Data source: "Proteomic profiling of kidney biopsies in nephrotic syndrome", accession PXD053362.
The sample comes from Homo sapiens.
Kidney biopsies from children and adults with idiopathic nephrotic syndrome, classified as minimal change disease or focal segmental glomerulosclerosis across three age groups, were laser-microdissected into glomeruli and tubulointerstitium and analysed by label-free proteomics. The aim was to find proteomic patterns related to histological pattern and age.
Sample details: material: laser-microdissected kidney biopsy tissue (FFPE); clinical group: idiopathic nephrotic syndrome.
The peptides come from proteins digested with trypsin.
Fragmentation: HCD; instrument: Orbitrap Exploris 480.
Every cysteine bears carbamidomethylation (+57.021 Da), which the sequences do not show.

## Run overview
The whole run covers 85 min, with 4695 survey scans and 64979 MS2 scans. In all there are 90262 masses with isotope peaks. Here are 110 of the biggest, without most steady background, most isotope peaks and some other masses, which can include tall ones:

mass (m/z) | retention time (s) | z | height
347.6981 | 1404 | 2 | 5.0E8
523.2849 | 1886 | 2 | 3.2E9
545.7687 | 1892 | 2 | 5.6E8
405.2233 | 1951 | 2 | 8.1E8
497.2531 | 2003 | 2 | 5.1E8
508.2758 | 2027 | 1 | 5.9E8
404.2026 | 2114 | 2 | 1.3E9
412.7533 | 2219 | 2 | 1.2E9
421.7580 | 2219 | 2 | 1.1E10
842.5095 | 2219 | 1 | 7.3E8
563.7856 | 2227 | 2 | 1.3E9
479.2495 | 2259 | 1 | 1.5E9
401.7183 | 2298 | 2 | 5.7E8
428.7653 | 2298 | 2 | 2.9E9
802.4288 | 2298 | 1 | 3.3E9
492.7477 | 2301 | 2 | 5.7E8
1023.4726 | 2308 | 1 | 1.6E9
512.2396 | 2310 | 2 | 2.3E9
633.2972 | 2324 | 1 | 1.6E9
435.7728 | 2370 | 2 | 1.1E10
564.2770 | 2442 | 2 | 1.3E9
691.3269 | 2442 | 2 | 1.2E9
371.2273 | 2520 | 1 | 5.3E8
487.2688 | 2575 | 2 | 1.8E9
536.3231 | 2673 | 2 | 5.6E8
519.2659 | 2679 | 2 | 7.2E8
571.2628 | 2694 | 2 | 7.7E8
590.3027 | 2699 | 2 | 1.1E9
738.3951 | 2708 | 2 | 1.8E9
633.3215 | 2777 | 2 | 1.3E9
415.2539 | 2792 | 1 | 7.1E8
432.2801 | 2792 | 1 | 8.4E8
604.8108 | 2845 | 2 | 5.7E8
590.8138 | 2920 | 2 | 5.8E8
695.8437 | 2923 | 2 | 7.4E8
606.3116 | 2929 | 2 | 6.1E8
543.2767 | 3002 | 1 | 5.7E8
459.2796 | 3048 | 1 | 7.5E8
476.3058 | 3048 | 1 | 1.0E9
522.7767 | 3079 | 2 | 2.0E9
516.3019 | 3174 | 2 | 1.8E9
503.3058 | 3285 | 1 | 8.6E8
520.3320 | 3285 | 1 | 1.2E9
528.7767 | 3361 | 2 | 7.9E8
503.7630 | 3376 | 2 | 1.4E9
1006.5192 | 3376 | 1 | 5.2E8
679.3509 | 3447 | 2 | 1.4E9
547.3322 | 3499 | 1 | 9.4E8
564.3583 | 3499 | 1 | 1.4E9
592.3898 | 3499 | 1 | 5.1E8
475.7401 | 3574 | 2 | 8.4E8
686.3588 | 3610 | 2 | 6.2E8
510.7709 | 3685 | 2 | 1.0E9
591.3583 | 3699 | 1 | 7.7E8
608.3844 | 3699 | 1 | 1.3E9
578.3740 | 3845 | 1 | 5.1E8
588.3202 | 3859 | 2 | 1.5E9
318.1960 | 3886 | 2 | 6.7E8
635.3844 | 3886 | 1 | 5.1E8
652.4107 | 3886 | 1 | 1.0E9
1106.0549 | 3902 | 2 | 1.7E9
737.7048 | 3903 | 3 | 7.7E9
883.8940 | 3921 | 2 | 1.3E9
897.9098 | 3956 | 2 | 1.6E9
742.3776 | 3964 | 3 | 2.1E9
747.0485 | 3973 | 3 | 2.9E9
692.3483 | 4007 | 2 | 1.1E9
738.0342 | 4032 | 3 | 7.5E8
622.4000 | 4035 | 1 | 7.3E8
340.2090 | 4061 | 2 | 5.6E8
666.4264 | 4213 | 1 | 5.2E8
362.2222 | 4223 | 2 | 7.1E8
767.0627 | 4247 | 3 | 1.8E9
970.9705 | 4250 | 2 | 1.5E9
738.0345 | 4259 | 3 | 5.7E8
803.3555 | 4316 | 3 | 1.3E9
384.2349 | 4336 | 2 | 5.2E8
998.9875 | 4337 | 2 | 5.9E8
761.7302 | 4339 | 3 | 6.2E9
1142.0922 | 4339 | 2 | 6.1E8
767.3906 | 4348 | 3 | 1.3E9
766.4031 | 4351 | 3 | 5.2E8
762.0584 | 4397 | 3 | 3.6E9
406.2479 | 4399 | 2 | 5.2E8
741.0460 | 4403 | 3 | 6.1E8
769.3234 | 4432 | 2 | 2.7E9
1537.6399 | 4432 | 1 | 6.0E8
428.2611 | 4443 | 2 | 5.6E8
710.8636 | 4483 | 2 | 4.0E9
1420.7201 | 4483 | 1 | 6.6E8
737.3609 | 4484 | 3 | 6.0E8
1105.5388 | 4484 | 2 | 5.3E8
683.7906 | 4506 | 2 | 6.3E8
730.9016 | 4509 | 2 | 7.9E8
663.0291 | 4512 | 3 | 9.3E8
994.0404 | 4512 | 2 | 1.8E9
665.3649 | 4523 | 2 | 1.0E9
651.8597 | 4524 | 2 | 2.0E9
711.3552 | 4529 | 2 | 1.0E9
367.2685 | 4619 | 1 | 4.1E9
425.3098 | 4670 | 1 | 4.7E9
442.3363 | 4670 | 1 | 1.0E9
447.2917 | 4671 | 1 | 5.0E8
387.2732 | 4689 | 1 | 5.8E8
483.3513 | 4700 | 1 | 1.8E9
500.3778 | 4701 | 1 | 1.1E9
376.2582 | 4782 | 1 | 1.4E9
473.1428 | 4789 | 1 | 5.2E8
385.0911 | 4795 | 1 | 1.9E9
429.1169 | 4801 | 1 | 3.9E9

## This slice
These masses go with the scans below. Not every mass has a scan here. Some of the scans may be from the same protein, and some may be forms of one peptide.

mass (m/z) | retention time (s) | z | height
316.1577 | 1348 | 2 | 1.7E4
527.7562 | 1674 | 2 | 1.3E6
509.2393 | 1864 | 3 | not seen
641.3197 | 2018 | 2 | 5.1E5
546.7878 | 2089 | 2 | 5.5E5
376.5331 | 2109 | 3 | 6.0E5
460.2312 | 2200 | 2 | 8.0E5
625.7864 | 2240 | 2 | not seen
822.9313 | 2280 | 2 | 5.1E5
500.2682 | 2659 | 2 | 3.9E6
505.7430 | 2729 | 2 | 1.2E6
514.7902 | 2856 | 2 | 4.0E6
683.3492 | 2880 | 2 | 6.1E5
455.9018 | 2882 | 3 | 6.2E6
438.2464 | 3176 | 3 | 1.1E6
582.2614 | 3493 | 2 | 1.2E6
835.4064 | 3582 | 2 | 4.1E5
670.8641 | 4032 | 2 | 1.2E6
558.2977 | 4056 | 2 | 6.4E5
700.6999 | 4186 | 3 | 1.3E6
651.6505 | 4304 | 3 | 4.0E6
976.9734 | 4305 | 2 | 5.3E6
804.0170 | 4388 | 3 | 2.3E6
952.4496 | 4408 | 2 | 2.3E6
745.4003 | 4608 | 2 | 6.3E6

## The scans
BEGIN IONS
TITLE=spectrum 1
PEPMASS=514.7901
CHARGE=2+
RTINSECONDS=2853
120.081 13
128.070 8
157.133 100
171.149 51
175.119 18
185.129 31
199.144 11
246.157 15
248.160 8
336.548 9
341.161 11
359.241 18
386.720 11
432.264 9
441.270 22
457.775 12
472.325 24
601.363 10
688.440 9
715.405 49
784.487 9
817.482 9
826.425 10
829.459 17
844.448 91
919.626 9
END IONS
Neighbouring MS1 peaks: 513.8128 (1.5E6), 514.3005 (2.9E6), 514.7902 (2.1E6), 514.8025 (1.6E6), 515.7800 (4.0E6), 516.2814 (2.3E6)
What each peak is:
| m/z | ion |
|---|---|
| 157.133 | a(2) |
| 844.448 | y(7) |
| 715.405 | y(6) |
| 185.129 | b(2) |
| 472.325 | y(4) |
| 359.241 | y(3) |
| 175.119 | y(1) |
| 246.157 | y(2) |
| 601.363 | y(5) |
ID: AIENELLAR
Confidence: very high, 99%
Protein: Glutathione synthetase (GSS, P48637)

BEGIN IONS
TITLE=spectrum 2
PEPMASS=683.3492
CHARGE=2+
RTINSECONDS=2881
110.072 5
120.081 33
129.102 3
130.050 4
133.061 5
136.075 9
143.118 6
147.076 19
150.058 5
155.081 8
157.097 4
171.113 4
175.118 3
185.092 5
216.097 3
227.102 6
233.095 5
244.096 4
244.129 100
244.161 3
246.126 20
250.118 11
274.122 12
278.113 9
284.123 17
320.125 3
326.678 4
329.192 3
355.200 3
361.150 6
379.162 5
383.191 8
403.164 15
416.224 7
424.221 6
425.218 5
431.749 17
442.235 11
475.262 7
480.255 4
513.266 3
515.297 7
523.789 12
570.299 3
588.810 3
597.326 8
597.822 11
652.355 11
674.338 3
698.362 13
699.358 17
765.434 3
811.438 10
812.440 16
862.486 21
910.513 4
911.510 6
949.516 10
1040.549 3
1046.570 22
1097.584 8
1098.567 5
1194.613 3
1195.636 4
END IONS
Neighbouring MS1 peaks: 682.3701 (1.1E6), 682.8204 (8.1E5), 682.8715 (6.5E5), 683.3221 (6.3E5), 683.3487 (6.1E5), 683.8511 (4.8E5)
What each peak is:
| m/z | ion |
|---|---|
| 244.129 | int VSG |
| 120.081 | immonium F |
| 1046.570 | y(10) |
| 862.486 | y(8) |
| 431.749 | y(8)^2 |
| 523.789 | y(10)^2 |
| 652.355 | y(6) |
| 949.516 | y(9) |
| 597.326 | y(11)^2 |
| 416.224 | y(4) |
| 515.297 | y(5) |
| 475.262 | y(9)^2 |
| 110.072 | immonium H |
| 326.678 | y(6)^2 |
| 674.338 | p-H2O^2 |
| 765.434 | y(7) |
| 175.118 | y(1) |
| 588.810 | y(11)-NH3^2 |
| 320.125 | b(3) |
| 329.192 | y(3) |
ID: GDFPSPIHVSGPR
Confidence: very high, 99%
Protein: Diamine oxidase [copper-containing] (AOC1, P19801)

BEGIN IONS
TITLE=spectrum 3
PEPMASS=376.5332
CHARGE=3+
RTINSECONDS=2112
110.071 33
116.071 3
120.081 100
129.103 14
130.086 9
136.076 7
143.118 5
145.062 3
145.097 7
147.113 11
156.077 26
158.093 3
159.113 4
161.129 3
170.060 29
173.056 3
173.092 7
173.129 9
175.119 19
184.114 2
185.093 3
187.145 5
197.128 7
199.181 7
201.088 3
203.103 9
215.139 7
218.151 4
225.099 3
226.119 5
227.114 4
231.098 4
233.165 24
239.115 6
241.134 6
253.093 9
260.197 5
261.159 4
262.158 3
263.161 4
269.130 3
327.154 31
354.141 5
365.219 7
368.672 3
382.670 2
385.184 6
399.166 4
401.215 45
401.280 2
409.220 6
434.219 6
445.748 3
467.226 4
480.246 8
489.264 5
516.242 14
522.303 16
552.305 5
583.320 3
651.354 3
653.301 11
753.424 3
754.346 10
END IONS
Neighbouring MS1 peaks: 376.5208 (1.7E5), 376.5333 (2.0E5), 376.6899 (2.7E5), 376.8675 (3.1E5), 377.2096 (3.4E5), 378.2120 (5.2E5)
What each peak is:
| m/z | ion |
|---|---|
| 120.081 | immonium F |
| 401.215 | y(3) |
| 110.071 | immonium H |
| 327.154 | y(5)^2 |
| 233.165 | a(2) |
| 175.119 | y(1) |
| 516.242 | y(4) |
| 653.301 | y(5) |
| 754.346 | y(6) |
| 253.093 | int HD |
| 197.128 | int LT-H2O |
| 215.139 | int LT |
| 434.219 | y(7)^2 |
| 239.115 | int TH |
| 187.145 | int LT-CO |
| 354.141 | int THD |
| 467.226 | int LTHD |
| 261.159 | b(2) |
| 368.672 | y(6)-H2O^2 |
| 225.099 | int HD-CO |
| 158.093 | y(1)-NH3 |
ID: FILTHDPER
Confidence: very high, 99%
Protein: D-amino-acid oxidase (DAO, P14920)

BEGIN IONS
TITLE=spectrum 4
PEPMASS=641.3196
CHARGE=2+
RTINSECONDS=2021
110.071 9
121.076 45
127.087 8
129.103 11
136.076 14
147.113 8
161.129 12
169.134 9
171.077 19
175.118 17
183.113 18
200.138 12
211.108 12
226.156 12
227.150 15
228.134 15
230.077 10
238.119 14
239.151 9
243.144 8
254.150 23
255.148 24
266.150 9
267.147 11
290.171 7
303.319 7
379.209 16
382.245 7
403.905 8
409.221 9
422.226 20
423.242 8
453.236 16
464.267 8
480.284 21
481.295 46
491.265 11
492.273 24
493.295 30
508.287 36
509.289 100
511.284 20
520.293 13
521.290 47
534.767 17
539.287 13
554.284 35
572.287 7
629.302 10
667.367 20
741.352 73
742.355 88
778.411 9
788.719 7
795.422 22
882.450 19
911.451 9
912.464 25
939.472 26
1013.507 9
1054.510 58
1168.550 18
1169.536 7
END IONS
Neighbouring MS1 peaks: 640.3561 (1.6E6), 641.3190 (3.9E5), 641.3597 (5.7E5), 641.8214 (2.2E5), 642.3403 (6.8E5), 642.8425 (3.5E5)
What each peak is:
| m/z | ion |
|---|---|
| 1054.510 | y(9) |
| 554.284 | y(4) |
| 939.472 | y(8) |
| 795.422 | y(6) |
| 667.367 | y(5) |
| 882.450 | y(7) |
| 1168.550 | y(10) |
| 453.236 | y(3) |
| 228.134 | b(2) |
| 136.076 | immonium Y |
| 200.138 | a(2) |
| 211.108 | b(2)-NH3 |
| 129.103 | y(1)-H2O |
| 778.411 | y(6)-NH3 |
| 147.113 | y(1) |
| 290.171 | y(2) |
ID: LNDGSQITYE[Methyl]K
Confidence: high, 90%
Protein: Apoptosis-inducing factor 1, mitochondrial (AIFM1, O95831)

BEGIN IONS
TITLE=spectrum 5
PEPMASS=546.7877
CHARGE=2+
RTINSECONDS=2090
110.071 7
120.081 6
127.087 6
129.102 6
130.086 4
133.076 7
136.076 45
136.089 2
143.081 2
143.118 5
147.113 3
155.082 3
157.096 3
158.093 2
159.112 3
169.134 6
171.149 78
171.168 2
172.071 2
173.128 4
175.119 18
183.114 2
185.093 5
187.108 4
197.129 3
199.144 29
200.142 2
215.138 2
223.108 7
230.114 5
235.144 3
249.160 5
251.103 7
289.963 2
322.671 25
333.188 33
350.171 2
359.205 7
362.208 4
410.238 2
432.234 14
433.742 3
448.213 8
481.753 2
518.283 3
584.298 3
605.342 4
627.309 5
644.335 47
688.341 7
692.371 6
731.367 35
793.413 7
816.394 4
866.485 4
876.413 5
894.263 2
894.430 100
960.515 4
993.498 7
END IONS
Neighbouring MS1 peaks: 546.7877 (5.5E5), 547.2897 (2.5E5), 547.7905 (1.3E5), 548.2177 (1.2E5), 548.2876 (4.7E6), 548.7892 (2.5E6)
What each peak is:
| m/z | ion |
|---|---|
| 894.430 | y(8) |
| 171.149 | a(2) |
| 644.335 | y(6) |
| 136.076 | immonium Y |
| 731.367 | y(7) |
| 333.188 | y(3) |
| 199.144 | b(2) |
| 322.671 | y(6)^2 |
| 175.119 | y(1) |
| 448.213 | y(4) |
| 223.108 | int YS-CO |
| 993.498 | y(9) |
| 251.103 | int YS |
| 169.134 | int PV-CO |
| 876.413 | y(8)-H2O |
| 627.309 | y(6)-NH3 |
| 185.093 | int SP |
| 362.208 | b(3) |
| 197.129 | int PV |
| 157.096 | int SP-CO |
| 350.171 | int VYS |
| 158.093 | y(1)-NH3 |
ID: VVYSPVDGTR
Confidence: very high, 99%
Protein: Collagen alpha-1(XII) chain (COL12A1, Q99715)

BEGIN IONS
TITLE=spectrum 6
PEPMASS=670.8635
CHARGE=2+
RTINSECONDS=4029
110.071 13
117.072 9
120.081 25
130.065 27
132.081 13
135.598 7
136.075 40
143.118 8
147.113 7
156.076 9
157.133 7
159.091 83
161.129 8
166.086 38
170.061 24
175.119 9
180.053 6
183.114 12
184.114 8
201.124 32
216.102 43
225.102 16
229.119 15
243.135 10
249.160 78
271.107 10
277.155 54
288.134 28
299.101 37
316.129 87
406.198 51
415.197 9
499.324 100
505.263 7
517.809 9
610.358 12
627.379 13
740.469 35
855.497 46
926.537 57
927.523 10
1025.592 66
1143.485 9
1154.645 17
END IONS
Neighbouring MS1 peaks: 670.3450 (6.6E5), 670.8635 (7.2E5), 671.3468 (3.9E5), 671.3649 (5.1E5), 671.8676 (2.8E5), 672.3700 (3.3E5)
What each peak is: none made
ID: none found

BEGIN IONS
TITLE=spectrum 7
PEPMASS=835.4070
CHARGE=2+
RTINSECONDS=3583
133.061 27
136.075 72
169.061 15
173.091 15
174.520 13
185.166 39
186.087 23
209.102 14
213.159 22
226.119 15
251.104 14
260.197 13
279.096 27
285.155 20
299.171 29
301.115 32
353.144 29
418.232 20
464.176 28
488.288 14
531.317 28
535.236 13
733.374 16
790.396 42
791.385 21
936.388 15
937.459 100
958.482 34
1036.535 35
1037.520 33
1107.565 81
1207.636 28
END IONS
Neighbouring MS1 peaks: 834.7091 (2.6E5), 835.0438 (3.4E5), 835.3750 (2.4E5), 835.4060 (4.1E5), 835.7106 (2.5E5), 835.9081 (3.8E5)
What each peak is:
| m/z | ion |
|---|---|
| 937.459 | b(9) |
| 1107.565 | y(10) |
| 136.075 | immonium Y |
| 790.396 | y(7) |
| 1036.535 | y(9) |
| 301.115 | int DGQ |
| 299.171 | int QVA |
| 531.317 | y(4) |
| 464.176 | b(4) |
| 279.096 | b(2) |
| 186.087 | int GQ |
| 285.155 | int GQV |
| 418.232 | y(3) |
| 733.374 | y(6) |
| 251.104 | a(2) |
ID: YDGQVAVFGSDLQE[Methyl]K
Confidence: moderate, 80%
Other candidates: YDGQVAVFGSDLQEK[Methyl] (very low, 10%)
Protein: Ubiquitin-like modifier-activating enzyme 1 (UBA1, P22314)

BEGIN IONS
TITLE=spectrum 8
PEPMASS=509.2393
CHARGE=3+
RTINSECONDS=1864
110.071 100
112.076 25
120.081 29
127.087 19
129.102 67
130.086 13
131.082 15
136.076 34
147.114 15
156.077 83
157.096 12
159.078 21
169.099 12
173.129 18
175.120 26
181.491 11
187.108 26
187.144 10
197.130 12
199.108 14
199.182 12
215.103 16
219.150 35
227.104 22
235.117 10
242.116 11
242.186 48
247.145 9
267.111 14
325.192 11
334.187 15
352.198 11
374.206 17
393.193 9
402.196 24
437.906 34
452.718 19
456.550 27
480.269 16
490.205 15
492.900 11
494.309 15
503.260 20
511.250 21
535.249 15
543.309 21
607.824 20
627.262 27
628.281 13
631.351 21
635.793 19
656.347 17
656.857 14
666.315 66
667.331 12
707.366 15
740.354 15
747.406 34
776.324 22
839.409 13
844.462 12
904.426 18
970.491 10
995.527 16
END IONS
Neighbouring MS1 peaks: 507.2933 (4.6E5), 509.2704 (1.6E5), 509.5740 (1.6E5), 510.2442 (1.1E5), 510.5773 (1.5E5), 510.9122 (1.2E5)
What each peak is:
| m/z | ion |
|---|---|
| 110.071 | immonium H |
| 156.077 | y(1) |
| 136.076 | immonium Y |
| 627.262 | y(5) |
| 456.550 | y(12)^3 |
| 159.078 | b(2) |
| 635.793 | y(11)^2 |
| 131.082 | a(2) |
| 740.354 | y(6) |
| 490.205 | y(4) |
| 535.249 | y(9)^2 |
| 839.409 | y(7) |
| 242.116 | int GPS |
ID: TGPSNTEVIHNYGH
Confidence: very high, 99%
Protein: D-amino-acid oxidase (DAO, P14920)

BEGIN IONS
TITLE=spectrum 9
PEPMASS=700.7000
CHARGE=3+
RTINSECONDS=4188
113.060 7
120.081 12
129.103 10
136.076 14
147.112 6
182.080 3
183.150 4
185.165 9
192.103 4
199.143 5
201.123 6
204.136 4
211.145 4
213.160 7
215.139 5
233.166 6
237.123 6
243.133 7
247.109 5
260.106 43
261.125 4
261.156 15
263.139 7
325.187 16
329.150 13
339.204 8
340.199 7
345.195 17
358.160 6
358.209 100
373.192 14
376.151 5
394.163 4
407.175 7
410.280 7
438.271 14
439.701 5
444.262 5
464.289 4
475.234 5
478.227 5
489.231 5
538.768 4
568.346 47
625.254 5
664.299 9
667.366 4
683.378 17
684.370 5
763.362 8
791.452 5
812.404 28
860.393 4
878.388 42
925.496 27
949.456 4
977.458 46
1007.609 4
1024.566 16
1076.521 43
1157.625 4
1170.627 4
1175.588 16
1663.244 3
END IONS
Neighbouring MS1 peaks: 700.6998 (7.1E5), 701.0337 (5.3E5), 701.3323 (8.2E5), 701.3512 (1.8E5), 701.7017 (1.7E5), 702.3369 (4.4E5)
What each peak is:
| m/z | ion |
|---|---|
| 358.209 | y(4) |
| 568.346 | y(6) |
| 977.458 | b(9) |
| 1076.521 | b(10) |
| 878.388 | b(8) |
| 812.404 | y(8) |
| 925.496 | y(9) |
| 345.195 | b(3)-H2O |
| 683.378 | y(7) |
| 325.187 | int LPGG |
| 1024.566 | y(10) |
| 1175.588 | b(11) |
| 261.156 | y(3) |
| 136.076 | immonium Y |
| 129.103 | y(1)-H2O |
| 664.299 | b(6) |
| 185.165 | int VL-CO |
| 763.362 | b(7) |
| 213.160 | int VL |
| 243.133 | int LE |
| 340.199 | y(4)-H2O |
| 147.112 | y(1) |
| 358.160 | int LED |
| 215.139 | int LE-CO |
| 489.231 | b(9)^2 |
| 478.227 | b(4) |
| 439.701 | b(8)^2 |
| 199.143 | int VV |
| 538.768 | b(10)^2 |
| 183.150 | int PL-CO |
| 860.393 | b(8)-H2O |
| 211.145 | int PL |
| 204.136 | y(2) |
| 949.456 | a(9) |
ID: KYADGEVDVVVLEDPLPGGK
Confidence: very high, 99%
Protein: Diamine oxidase [copper-containing] (AOC1, P19801)

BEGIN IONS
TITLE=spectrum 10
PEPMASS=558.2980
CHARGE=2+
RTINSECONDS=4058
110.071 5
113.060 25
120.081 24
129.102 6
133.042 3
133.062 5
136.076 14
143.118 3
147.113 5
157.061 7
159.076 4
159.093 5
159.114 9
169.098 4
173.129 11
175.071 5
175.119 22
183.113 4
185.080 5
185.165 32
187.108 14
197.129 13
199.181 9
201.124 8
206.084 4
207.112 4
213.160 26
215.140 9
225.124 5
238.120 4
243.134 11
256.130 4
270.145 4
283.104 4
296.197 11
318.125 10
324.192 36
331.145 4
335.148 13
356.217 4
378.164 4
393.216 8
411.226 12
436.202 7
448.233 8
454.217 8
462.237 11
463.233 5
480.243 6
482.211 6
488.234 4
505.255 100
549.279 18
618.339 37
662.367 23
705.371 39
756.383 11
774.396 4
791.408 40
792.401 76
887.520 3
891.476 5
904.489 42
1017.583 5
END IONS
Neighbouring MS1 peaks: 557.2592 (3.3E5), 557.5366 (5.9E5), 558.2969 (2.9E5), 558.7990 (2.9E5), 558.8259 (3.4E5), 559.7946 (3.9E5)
What each peak is:
| m/z | ion |
|---|---|
| 505.255 | y(4) |
| 792.401 | y(7) |
| 705.371 | y(6) |
| 618.339 | y(5) |
| 324.192 | b(3) |
| 175.119 | y(1) |
| 187.108 | int VS |
| 335.148 | y(2) |
| 197.129 | a(2) |
| 411.226 | b(4) |
| 296.197 | a(3) |
| 173.129 | int SI-CO |
| 318.125 | y(2)-NH3 |
| 159.114 | int VS-CO |
| 448.233 | y(3) |
| 201.124 | int SI |
| 393.216 | b(4)-H2O |
| 157.061 | int SS-H2O |
| 480.243 | b(5)-H2O |
| 225.124 | b(2) |
| 891.476 | y(8) |
| 175.071 | int SS |
| 488.234 | y(4)-NH3 |
| 774.396 | y(7)-H2O |
| 169.098 | int VS-H2O |
| 207.112 | b(2)-H2O |
| 183.113 | int SI-H2O |
| 331.145 | int GLC |
| 133.042 | immonium C(cam) |
ID: [Gln->pyro-Glu]-QIVSSIGLCR
Confidence: very high, 99%
Protein: Nephronectin (NPNT, Q6UXI9)
Probably mixed in: VLIEILCTR [z=2] - b(2) 213.160, y(4) 549.279, y(5) 662.367, y(6) 791.408, y(7) 904.489, y(8) 1017.583

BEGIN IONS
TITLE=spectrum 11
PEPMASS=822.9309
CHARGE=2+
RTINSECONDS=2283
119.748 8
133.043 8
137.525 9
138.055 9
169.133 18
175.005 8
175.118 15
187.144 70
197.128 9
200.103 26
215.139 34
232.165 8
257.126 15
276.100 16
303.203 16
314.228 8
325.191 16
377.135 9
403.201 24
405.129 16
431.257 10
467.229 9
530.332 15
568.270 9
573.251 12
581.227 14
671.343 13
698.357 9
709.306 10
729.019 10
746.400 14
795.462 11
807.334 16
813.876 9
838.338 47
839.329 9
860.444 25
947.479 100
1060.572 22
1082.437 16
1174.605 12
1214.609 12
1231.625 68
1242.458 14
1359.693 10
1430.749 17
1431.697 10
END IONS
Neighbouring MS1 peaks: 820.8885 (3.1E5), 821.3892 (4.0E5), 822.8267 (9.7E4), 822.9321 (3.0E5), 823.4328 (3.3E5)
What each peak is: none made
ID: unknown

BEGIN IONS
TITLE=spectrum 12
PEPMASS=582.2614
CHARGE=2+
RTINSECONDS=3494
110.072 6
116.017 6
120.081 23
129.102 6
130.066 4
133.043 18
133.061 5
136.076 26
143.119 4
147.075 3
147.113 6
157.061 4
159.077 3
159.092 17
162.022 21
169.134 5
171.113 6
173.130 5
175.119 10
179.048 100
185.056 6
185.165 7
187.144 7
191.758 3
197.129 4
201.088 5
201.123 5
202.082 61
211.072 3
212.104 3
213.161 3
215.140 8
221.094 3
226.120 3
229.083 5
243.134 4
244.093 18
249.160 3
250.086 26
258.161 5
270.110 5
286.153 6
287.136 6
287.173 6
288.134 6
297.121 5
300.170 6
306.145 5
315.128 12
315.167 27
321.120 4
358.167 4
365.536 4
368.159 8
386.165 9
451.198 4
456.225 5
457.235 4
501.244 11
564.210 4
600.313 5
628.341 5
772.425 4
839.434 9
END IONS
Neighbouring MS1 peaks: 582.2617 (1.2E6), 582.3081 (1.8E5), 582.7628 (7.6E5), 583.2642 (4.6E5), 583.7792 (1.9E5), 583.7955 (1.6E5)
What each peak is:
| m/z | ion |
|---|---|
| 179.048 | y(1) |
| 202.082 | b(2) |
| 315.167 | b(3) |
| 250.086 | y(2) |
| 133.043 | immonium C(cam) |
| 244.093 | int AGD |
| 159.092 | immonium W |
| 315.128 | int AGDA |
| 501.244 | b(4) |
| 300.170 | int IW |
| 287.173 | a(3) |
| 286.153 | int WV |
| 171.113 | int VA |
| 185.056 | b(2)-NH3 |
| 258.161 | int WV-CO |
| 600.313 | b(5) |
| 564.210 | y(6) |
| 143.119 | int VA-CO |
| 321.120 | y(3) |
ID: SNIWVAGDAAC
Confidence: very high, 99%
Protein: Apoptosis-inducing factor 1, mitochondrial (AIFM1, O95831)

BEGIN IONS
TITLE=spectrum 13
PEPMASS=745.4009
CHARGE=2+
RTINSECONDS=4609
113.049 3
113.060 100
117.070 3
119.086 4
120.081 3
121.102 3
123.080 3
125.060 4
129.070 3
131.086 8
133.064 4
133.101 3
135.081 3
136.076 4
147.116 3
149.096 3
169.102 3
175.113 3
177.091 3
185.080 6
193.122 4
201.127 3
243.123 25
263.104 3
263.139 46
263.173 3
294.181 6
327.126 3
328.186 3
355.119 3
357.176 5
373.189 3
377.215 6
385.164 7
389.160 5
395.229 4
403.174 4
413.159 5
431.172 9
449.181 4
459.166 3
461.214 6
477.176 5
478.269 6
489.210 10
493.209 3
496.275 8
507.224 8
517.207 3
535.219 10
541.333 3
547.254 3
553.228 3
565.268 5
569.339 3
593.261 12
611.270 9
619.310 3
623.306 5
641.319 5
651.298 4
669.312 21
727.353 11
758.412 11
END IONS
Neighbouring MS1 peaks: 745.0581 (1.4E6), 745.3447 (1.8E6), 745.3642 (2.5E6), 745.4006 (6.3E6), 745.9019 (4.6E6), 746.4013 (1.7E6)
What each peak is:
| m/z | ion |
|---|---|
| 263.139 | y(2) |
| 758.412 | y(7) |
| 136.076 | immonium Y |
| 569.339 | b(6) |
| 541.333 | a(6) |
| 328.186 | b(3) |
| 120.081 | immonium F |
ID: VDIAGIYPPVTTPF
Confidence: low, 40%
Protein: 4-hydroxy-2-oxoglutarate aldolase, mitochondrial (HOGA1, Q86XE5), if the peptide is right

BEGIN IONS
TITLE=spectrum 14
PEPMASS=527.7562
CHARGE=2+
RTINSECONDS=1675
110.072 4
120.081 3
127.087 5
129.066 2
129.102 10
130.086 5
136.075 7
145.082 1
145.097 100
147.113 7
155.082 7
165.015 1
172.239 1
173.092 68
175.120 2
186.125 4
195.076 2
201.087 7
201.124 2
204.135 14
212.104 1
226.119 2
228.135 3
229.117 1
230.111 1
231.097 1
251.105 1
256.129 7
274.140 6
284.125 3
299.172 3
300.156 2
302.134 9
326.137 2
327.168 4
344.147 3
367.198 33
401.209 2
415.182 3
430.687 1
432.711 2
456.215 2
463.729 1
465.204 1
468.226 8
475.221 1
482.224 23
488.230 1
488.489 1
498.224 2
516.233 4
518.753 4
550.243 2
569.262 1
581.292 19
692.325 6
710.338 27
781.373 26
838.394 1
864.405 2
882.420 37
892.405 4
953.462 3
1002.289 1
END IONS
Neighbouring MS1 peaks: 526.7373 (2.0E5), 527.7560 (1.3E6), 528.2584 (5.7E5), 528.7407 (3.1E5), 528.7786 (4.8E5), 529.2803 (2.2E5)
What each peak is:
| m/z | ion |
|---|---|
| 145.097 | a(2) |
| 173.092 | b(2) |
| 882.420 | y(8) |
| 367.198 | y(3) |
| 710.338 | y(6) |
| 781.373 | y(7) |
| 482.224 | y(4) |
| 581.292 | y(5) |
| 204.135 | y(2) |
| 129.102 | y(1)-H2O |
| 302.134 | int TAE |
| 468.226 | y(9)-H2O^2 |
| 155.082 | b(2)-H2O |
| 136.075 | immonium Y |
| 147.113 | y(1) |
| 201.087 | int AE |
| 256.129 | b(3)-H2O |
| 692.325 | y(6)-H2O |
| 274.140 | b(3) |
| 130.086 | y(1)-NH3 |
| 518.753 | p-H2O^2 |
| 327.168 | b(4)-H2O |
| 186.125 | y(2)-H2O |
| 953.462 | y(9) |
| 344.147 | int EVD |
| 415.182 | int AEVD |
| 284.125 | int TAE-H2O |
| 864.405 | y(8)-H2O |
| 432.711 | y(8)-H2O^2 |
| 300.156 | int AEV |
| 326.137 | int EVD-H2O |
| 201.124 | int EV-CO |
| 229.117 | int EV |
ID: TATAEVDYGK
Confidence: very high, 99%
Protein: 4-hydroxy-2-oxoglutarate aldolase, mitochondrial (HOGA1, Q86XE5)

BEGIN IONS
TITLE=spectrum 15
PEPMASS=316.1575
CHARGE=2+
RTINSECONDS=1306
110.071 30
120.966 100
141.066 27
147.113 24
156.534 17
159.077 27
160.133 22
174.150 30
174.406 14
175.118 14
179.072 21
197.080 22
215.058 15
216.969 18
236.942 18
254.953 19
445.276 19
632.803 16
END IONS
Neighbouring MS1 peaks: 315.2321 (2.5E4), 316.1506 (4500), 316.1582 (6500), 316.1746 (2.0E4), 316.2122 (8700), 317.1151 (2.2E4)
What each peak is: none made
ID: not identified

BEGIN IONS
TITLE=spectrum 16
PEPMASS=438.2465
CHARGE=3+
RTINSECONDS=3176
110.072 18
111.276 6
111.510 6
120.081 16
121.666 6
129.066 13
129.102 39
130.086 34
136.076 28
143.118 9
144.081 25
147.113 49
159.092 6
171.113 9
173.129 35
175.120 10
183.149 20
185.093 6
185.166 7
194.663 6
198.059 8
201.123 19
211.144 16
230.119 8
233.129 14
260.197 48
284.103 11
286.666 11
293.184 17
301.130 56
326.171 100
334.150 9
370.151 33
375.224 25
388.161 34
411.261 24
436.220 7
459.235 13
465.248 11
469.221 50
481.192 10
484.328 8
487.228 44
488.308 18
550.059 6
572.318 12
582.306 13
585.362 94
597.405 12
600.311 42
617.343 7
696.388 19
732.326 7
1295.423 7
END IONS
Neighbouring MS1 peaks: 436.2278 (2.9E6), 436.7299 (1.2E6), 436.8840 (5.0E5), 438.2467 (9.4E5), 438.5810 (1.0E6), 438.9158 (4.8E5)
What each peak is:
| m/z | ion |
|---|---|
| 326.171 | int PLD |
| 585.362 | y(5) |
| 301.130 | b(2) |
| 469.221 | b(4)-H2O |
| 147.113 | y(1) |
| 260.197 | y(2) |
| 487.228 | b(4) |
| 600.311 | b(5) |
| 129.102 | y(1)-H2O |
| 130.086 | y(1)-NH3 |
| 388.161 | b(3) |
| 370.151 | b(3)-H2O |
| 136.076 | immonium Y |
| 375.224 | y(3) |
| 183.149 | int PL-CO |
| 696.388 | y(6)-NH3 |
| 110.072 | immonium H |
| 488.308 | y(4) |
| 293.184 | y(5)^2 |
| 211.144 | int PL |
| 582.306 | b(5)-H2O |
| 459.235 | a(4) |
| 572.318 | a(5) |
ID: YHSVLQPLDIK
Confidence: very high, 99%
Protein: D-amino-acid oxidase (DAO, P14920)

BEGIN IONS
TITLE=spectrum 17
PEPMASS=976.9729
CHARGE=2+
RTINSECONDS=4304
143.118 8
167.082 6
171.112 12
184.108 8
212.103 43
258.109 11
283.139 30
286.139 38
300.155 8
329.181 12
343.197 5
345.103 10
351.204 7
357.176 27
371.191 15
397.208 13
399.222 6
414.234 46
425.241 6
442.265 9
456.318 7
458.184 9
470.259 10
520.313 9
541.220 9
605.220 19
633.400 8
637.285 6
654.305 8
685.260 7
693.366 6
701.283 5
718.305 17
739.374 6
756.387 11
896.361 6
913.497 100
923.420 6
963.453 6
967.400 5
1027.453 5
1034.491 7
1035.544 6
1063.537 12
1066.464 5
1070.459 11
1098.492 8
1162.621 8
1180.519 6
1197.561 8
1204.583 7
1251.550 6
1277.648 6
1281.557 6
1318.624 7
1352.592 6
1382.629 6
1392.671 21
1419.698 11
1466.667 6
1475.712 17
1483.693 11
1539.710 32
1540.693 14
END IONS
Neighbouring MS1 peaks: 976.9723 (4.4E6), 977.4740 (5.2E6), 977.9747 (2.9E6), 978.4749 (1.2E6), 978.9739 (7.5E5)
What each peak is:
| m/z | ion |
|---|---|
| 414.234 | y(4) |
| 286.139 | b(3) |
| 1539.710 | b(15) |
| 283.139 | int PNA |
| 357.176 | b(4) |
| 1392.671 | b(14) |
| 1475.712 | b(15)-CH4SO |
| 371.191 | int ADAL |
| 397.208 | y(4)-NH3 |
| 329.181 | a(4) |
| 171.112 | b(2) |
| 1483.693 | y(14) |
| 258.109 | int ADA |
| 756.387 | b(8) |
| 470.259 | b(5) |
| 442.265 | a(5) |
| 1197.561 | y(11) |
| 1162.621 | b(12) |
| 300.155 | y(3)-NH3 |
| 1098.492 | y(10) |
| 143.118 | a(2) |
| 1034.491 | y(10)-CH4SO |
| 1382.629 | y(13) |
| 963.453 | y(9)-CH4SO |
| 1277.648 | b(13) |
| 1180.519 | y(11)-NH3 |
| 1466.667 | y(14)-NH3 |
| 1251.550 | y(12)-NH3 |
| 1027.453 | y(9) |
ID: VADALTNAVAHVDDM[Oxidation]PNAL
Confidence: very high, 99%
Protein: Hemoglobin subunit alpha (HBA1, P69905) (or a close relative)

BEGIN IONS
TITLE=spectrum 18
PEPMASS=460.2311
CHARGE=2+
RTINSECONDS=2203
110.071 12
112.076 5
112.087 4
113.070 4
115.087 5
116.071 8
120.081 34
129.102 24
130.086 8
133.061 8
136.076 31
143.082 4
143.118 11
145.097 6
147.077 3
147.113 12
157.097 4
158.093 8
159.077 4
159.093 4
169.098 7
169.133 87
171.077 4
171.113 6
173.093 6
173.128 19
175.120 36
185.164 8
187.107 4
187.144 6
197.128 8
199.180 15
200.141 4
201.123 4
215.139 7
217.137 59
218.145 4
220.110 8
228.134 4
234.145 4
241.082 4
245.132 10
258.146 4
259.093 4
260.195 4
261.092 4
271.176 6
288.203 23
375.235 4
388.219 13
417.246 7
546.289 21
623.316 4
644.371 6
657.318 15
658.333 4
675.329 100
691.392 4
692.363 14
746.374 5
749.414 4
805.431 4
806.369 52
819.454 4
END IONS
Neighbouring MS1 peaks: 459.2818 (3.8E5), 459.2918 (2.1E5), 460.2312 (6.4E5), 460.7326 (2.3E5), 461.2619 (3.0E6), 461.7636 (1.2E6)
What each peak is:
| m/z | ion |
|---|---|
| 675.329 | y(5) |
| 217.137 | a(2) |
| 806.369 | y(6) |
| 175.120 | y(1) |
| 288.203 | y(2) |
| 546.289 | y(4) |
| 657.318 | y(5)-H2O |
| 245.132 | b(2) |
| 158.093 | y(1)-NH3 |
| 417.246 | y(3) |
| 271.176 | y(2)-NH3 |
| 112.087 | immonium R-NH3 |
| 241.082 | int EE-H2O |
| 259.093 | int EE |
| 261.092 | int ME |
ID: LMEEELR
Confidence: very high, 99%
Protein: Cingulin-like protein 1 (CGNL1, Q0VF96)

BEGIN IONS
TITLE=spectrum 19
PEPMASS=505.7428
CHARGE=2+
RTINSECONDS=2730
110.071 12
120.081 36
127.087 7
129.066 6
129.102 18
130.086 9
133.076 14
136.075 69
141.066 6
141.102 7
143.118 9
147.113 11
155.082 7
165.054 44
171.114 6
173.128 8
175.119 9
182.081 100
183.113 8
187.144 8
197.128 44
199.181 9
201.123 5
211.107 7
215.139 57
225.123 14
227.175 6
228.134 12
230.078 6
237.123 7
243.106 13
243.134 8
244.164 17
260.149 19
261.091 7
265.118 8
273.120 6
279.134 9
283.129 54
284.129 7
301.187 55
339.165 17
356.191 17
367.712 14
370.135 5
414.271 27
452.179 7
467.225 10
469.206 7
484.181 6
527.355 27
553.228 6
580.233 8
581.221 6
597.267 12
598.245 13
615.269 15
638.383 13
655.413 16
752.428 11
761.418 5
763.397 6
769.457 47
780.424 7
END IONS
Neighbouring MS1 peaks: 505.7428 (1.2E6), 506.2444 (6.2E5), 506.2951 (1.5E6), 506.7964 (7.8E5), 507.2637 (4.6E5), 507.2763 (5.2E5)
Compared with scan 4, the neutral mass is about 271.15 Da lighter. Shared peaks include scan 4's b(2). Shifted by that mass: that scan's y(3) to 182.081 (y(1) here), y(4) to 283.129 (y(2) here).
What each peak is:
| m/z | ion |
|---|---|
| 182.081 | y(1) |
| 136.075 | immonium Y |
| 283.129 | y(2) |
| 615.269 | b(6) |
| 598.245 | b(6)-NH3 |
| 228.134 | b(2) |
| 597.267 | b(6)-H2O |
| 265.118 | y(2)-H2O |
| 469.206 | b(5)-H2O |
| 211.107 | b(2)-NH3 |
| 273.120 | int GSQ |
ID: LNDGSQITY
Confidence: very high, 98%
Protein: Apoptosis-inducing factor 1, mitochondrial (AIFM1, O95831)

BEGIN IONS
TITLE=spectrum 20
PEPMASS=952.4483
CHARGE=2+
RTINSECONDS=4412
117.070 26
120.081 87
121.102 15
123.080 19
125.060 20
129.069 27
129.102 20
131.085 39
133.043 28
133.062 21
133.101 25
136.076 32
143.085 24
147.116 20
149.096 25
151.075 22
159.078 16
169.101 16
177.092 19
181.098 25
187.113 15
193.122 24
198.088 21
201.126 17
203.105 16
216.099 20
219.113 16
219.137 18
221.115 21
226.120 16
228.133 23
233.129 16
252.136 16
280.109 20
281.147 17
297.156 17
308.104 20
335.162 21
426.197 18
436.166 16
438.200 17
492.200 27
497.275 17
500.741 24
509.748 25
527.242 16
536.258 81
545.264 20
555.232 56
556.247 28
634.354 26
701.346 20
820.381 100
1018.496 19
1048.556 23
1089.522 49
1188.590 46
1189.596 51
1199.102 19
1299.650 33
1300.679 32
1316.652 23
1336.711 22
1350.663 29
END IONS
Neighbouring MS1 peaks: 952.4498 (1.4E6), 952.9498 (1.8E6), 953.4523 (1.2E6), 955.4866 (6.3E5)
What each peak is:
| m/z | ion |
|---|---|
| 820.381 | b(9) |
| 120.081 | immonium F |
| 555.232 | b(6) |
| 1189.596 | b(13) iso1 |
| 1089.522 | b(12) |
| 1188.590 | b(13) |
| 136.076 | immonium Y |
| 133.043 | immonium C(cam) |
| 1316.652 | b(14) |
| 1018.496 | b(11) |
| 426.197 | b(5) |
| 297.156 | b(4) |
| 281.147 | y(2) |
| 497.275 | int PTAVQ |
| 226.120 | b(3) |
| 527.242 | a(6) |
| 436.166 | int QCF |
ID: APGAEEPPAPTAVQCFVY
Confidence: very high, 99%
Protein: Gamma-glutamylaminecyclotransferase (GGACT, Q9BVM4)

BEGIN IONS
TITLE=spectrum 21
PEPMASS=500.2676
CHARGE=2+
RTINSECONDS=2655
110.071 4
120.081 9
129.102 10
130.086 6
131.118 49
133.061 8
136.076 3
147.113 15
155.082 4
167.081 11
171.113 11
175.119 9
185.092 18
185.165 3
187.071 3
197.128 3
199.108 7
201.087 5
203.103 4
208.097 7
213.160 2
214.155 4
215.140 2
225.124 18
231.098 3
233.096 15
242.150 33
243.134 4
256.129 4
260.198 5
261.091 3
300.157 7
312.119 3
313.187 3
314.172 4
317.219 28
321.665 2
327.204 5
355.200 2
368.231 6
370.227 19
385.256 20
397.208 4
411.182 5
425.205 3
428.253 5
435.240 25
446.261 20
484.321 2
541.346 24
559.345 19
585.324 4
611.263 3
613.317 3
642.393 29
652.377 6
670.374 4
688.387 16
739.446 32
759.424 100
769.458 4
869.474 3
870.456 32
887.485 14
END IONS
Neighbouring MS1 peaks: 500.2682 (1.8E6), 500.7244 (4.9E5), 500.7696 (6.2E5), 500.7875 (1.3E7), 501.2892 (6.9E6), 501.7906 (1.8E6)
What each peak is:
| m/z | ion |
|---|---|
| 739.446 | y(7) |
| 642.393 | y(6) |
| 541.346 | y(5) |
| 385.256 | y(3) |
| 370.227 | y(7)^2 |
| 233.096 | a(2) |
| 175.119 | y(1) |
| 368.231 | y(3)-NH3 |
| 256.129 | int PTG |
| 313.187 | y(6)-NH3^2 |
| 261.091 | b(2) |
| 355.200 | int PTGV |
| 484.321 | y(4) |
ID: EMPTGVPLR
Confidence: very high, 99%
Protein: Diamine oxidase [copper-containing] (AOC1, P19801)

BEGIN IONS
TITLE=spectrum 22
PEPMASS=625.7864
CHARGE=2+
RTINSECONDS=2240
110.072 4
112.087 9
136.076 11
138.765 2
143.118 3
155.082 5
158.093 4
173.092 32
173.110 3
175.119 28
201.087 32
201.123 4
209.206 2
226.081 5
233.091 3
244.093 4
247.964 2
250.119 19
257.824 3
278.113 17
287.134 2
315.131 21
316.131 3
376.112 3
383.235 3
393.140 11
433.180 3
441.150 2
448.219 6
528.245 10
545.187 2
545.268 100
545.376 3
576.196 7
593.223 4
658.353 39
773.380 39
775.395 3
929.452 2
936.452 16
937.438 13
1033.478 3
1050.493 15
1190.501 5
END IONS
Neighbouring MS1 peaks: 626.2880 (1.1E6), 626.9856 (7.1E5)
What each peak is:
| m/z | ion |
|---|---|
| 545.268 | y(5) |
| 773.380 | y(7) |
| 658.353 | y(6) |
| 201.087 | b(2) |
| 173.092 | a(2) |
| 175.119 | y(1) |
| 315.131 | b(3) |
| 250.119 | int NY-CO |
| 278.113 | int NY |
| 936.452 | y(8) |
| 1050.493 | y(9) |
| 136.076 | immonium Y |
| 393.140 | int NYD |
| 528.245 | y(5)-NH3 |
| 112.087 | immonium R-NH3 |
| 576.196 | b(5)-NH3 |
| 448.219 | y(4) |
| 226.081 | int EN-H2O |
| 593.223 | b(5) |
| 158.093 | y(1)-NH3 |
| 244.093 | int EN |
| 287.134 | a(3) |
ID: AENYDIPSADR
Confidence: very high, 99%
Protein: Ubiquitin-like modifier-activating enzyme 1 (UBA1, P22314)

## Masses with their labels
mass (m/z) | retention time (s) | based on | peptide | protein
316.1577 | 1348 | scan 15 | unassigned | -
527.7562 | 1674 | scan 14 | TATAEVDYGK | HOGA1
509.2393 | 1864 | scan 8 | TGPSNTEVIHNYGH | DAO
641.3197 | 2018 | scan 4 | LNDGSQITYE[Methyl]K | AIFM1
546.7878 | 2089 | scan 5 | VVYSPVDGTR | COL12A1
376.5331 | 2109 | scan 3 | FILTHDPER | DAO
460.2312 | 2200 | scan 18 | LMEEELR | CGNL1
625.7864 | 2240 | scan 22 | AENYDIPSADR | UBA1
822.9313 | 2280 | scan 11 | unassigned | -
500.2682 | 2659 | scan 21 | EMPTGVPLR | AOC1
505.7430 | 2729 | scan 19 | LNDGSQITY | AIFM1
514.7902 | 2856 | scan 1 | AIENELLAR | GSS
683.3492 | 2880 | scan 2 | GDFPSPIHVSGPR | AOC1
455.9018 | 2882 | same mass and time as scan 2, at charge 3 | GDFPSPIHVSGPR | AOC1
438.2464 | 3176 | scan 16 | YHSVLQPLDIK | DAO
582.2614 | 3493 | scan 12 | SNIWVAGDAAC | AIFM1
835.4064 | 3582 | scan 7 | YDGQVAVFGSDLQE[Methyl]K (site uncertain) | UBA1
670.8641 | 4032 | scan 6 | unassigned | -
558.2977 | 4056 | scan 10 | [Gln->pyro-Glu]-QIVSSIGLCR | NPNT
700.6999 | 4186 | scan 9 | KYADGEVDVVVLEDPLPGGK | AOC1
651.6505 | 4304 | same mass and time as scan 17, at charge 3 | VADALTNAVAHVDDM[Oxidation]PNAL | HBA1 (or a close relative)
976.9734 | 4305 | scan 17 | VADALTNAVAHVDDM[Oxidation]PNAL | HBA1 (or a close relative)
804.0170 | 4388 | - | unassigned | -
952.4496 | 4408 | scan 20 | APGAEEPPAPTAVQCFVY | GGACT
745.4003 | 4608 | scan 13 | VDIAGIYPPVTTPF (only a guess) | HOGA1, if the peptide is right

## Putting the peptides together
- Scans 2, 9 and 21: 3 peptides of Diamine oxidase [copper-containing] (AOC1, P19801). These scans cover residues 252-271, 289-301 and 420-428 of its 751 residues.
- Scans 3, 8 and 16: 3 peptides of D-amino-acid oxidase (DAO, P14920). These scans cover residues 23-33, 213-221 and 298-311 of its 347 residues.
- Scans 4, 12 and 19: 3 peptides of Apoptosis-inducing factor 1, mitochondrial (AIFM1, O95831). These scans cover residues 245-255 and 431-441 of its 613 residues.
- Scans 7 and 22: 2 peptides of Ubiquitin-like modifier-activating enzyme 1 (UBA1, P22314). These scans cover residues 451-465 and 870-880 of its 1058 residues.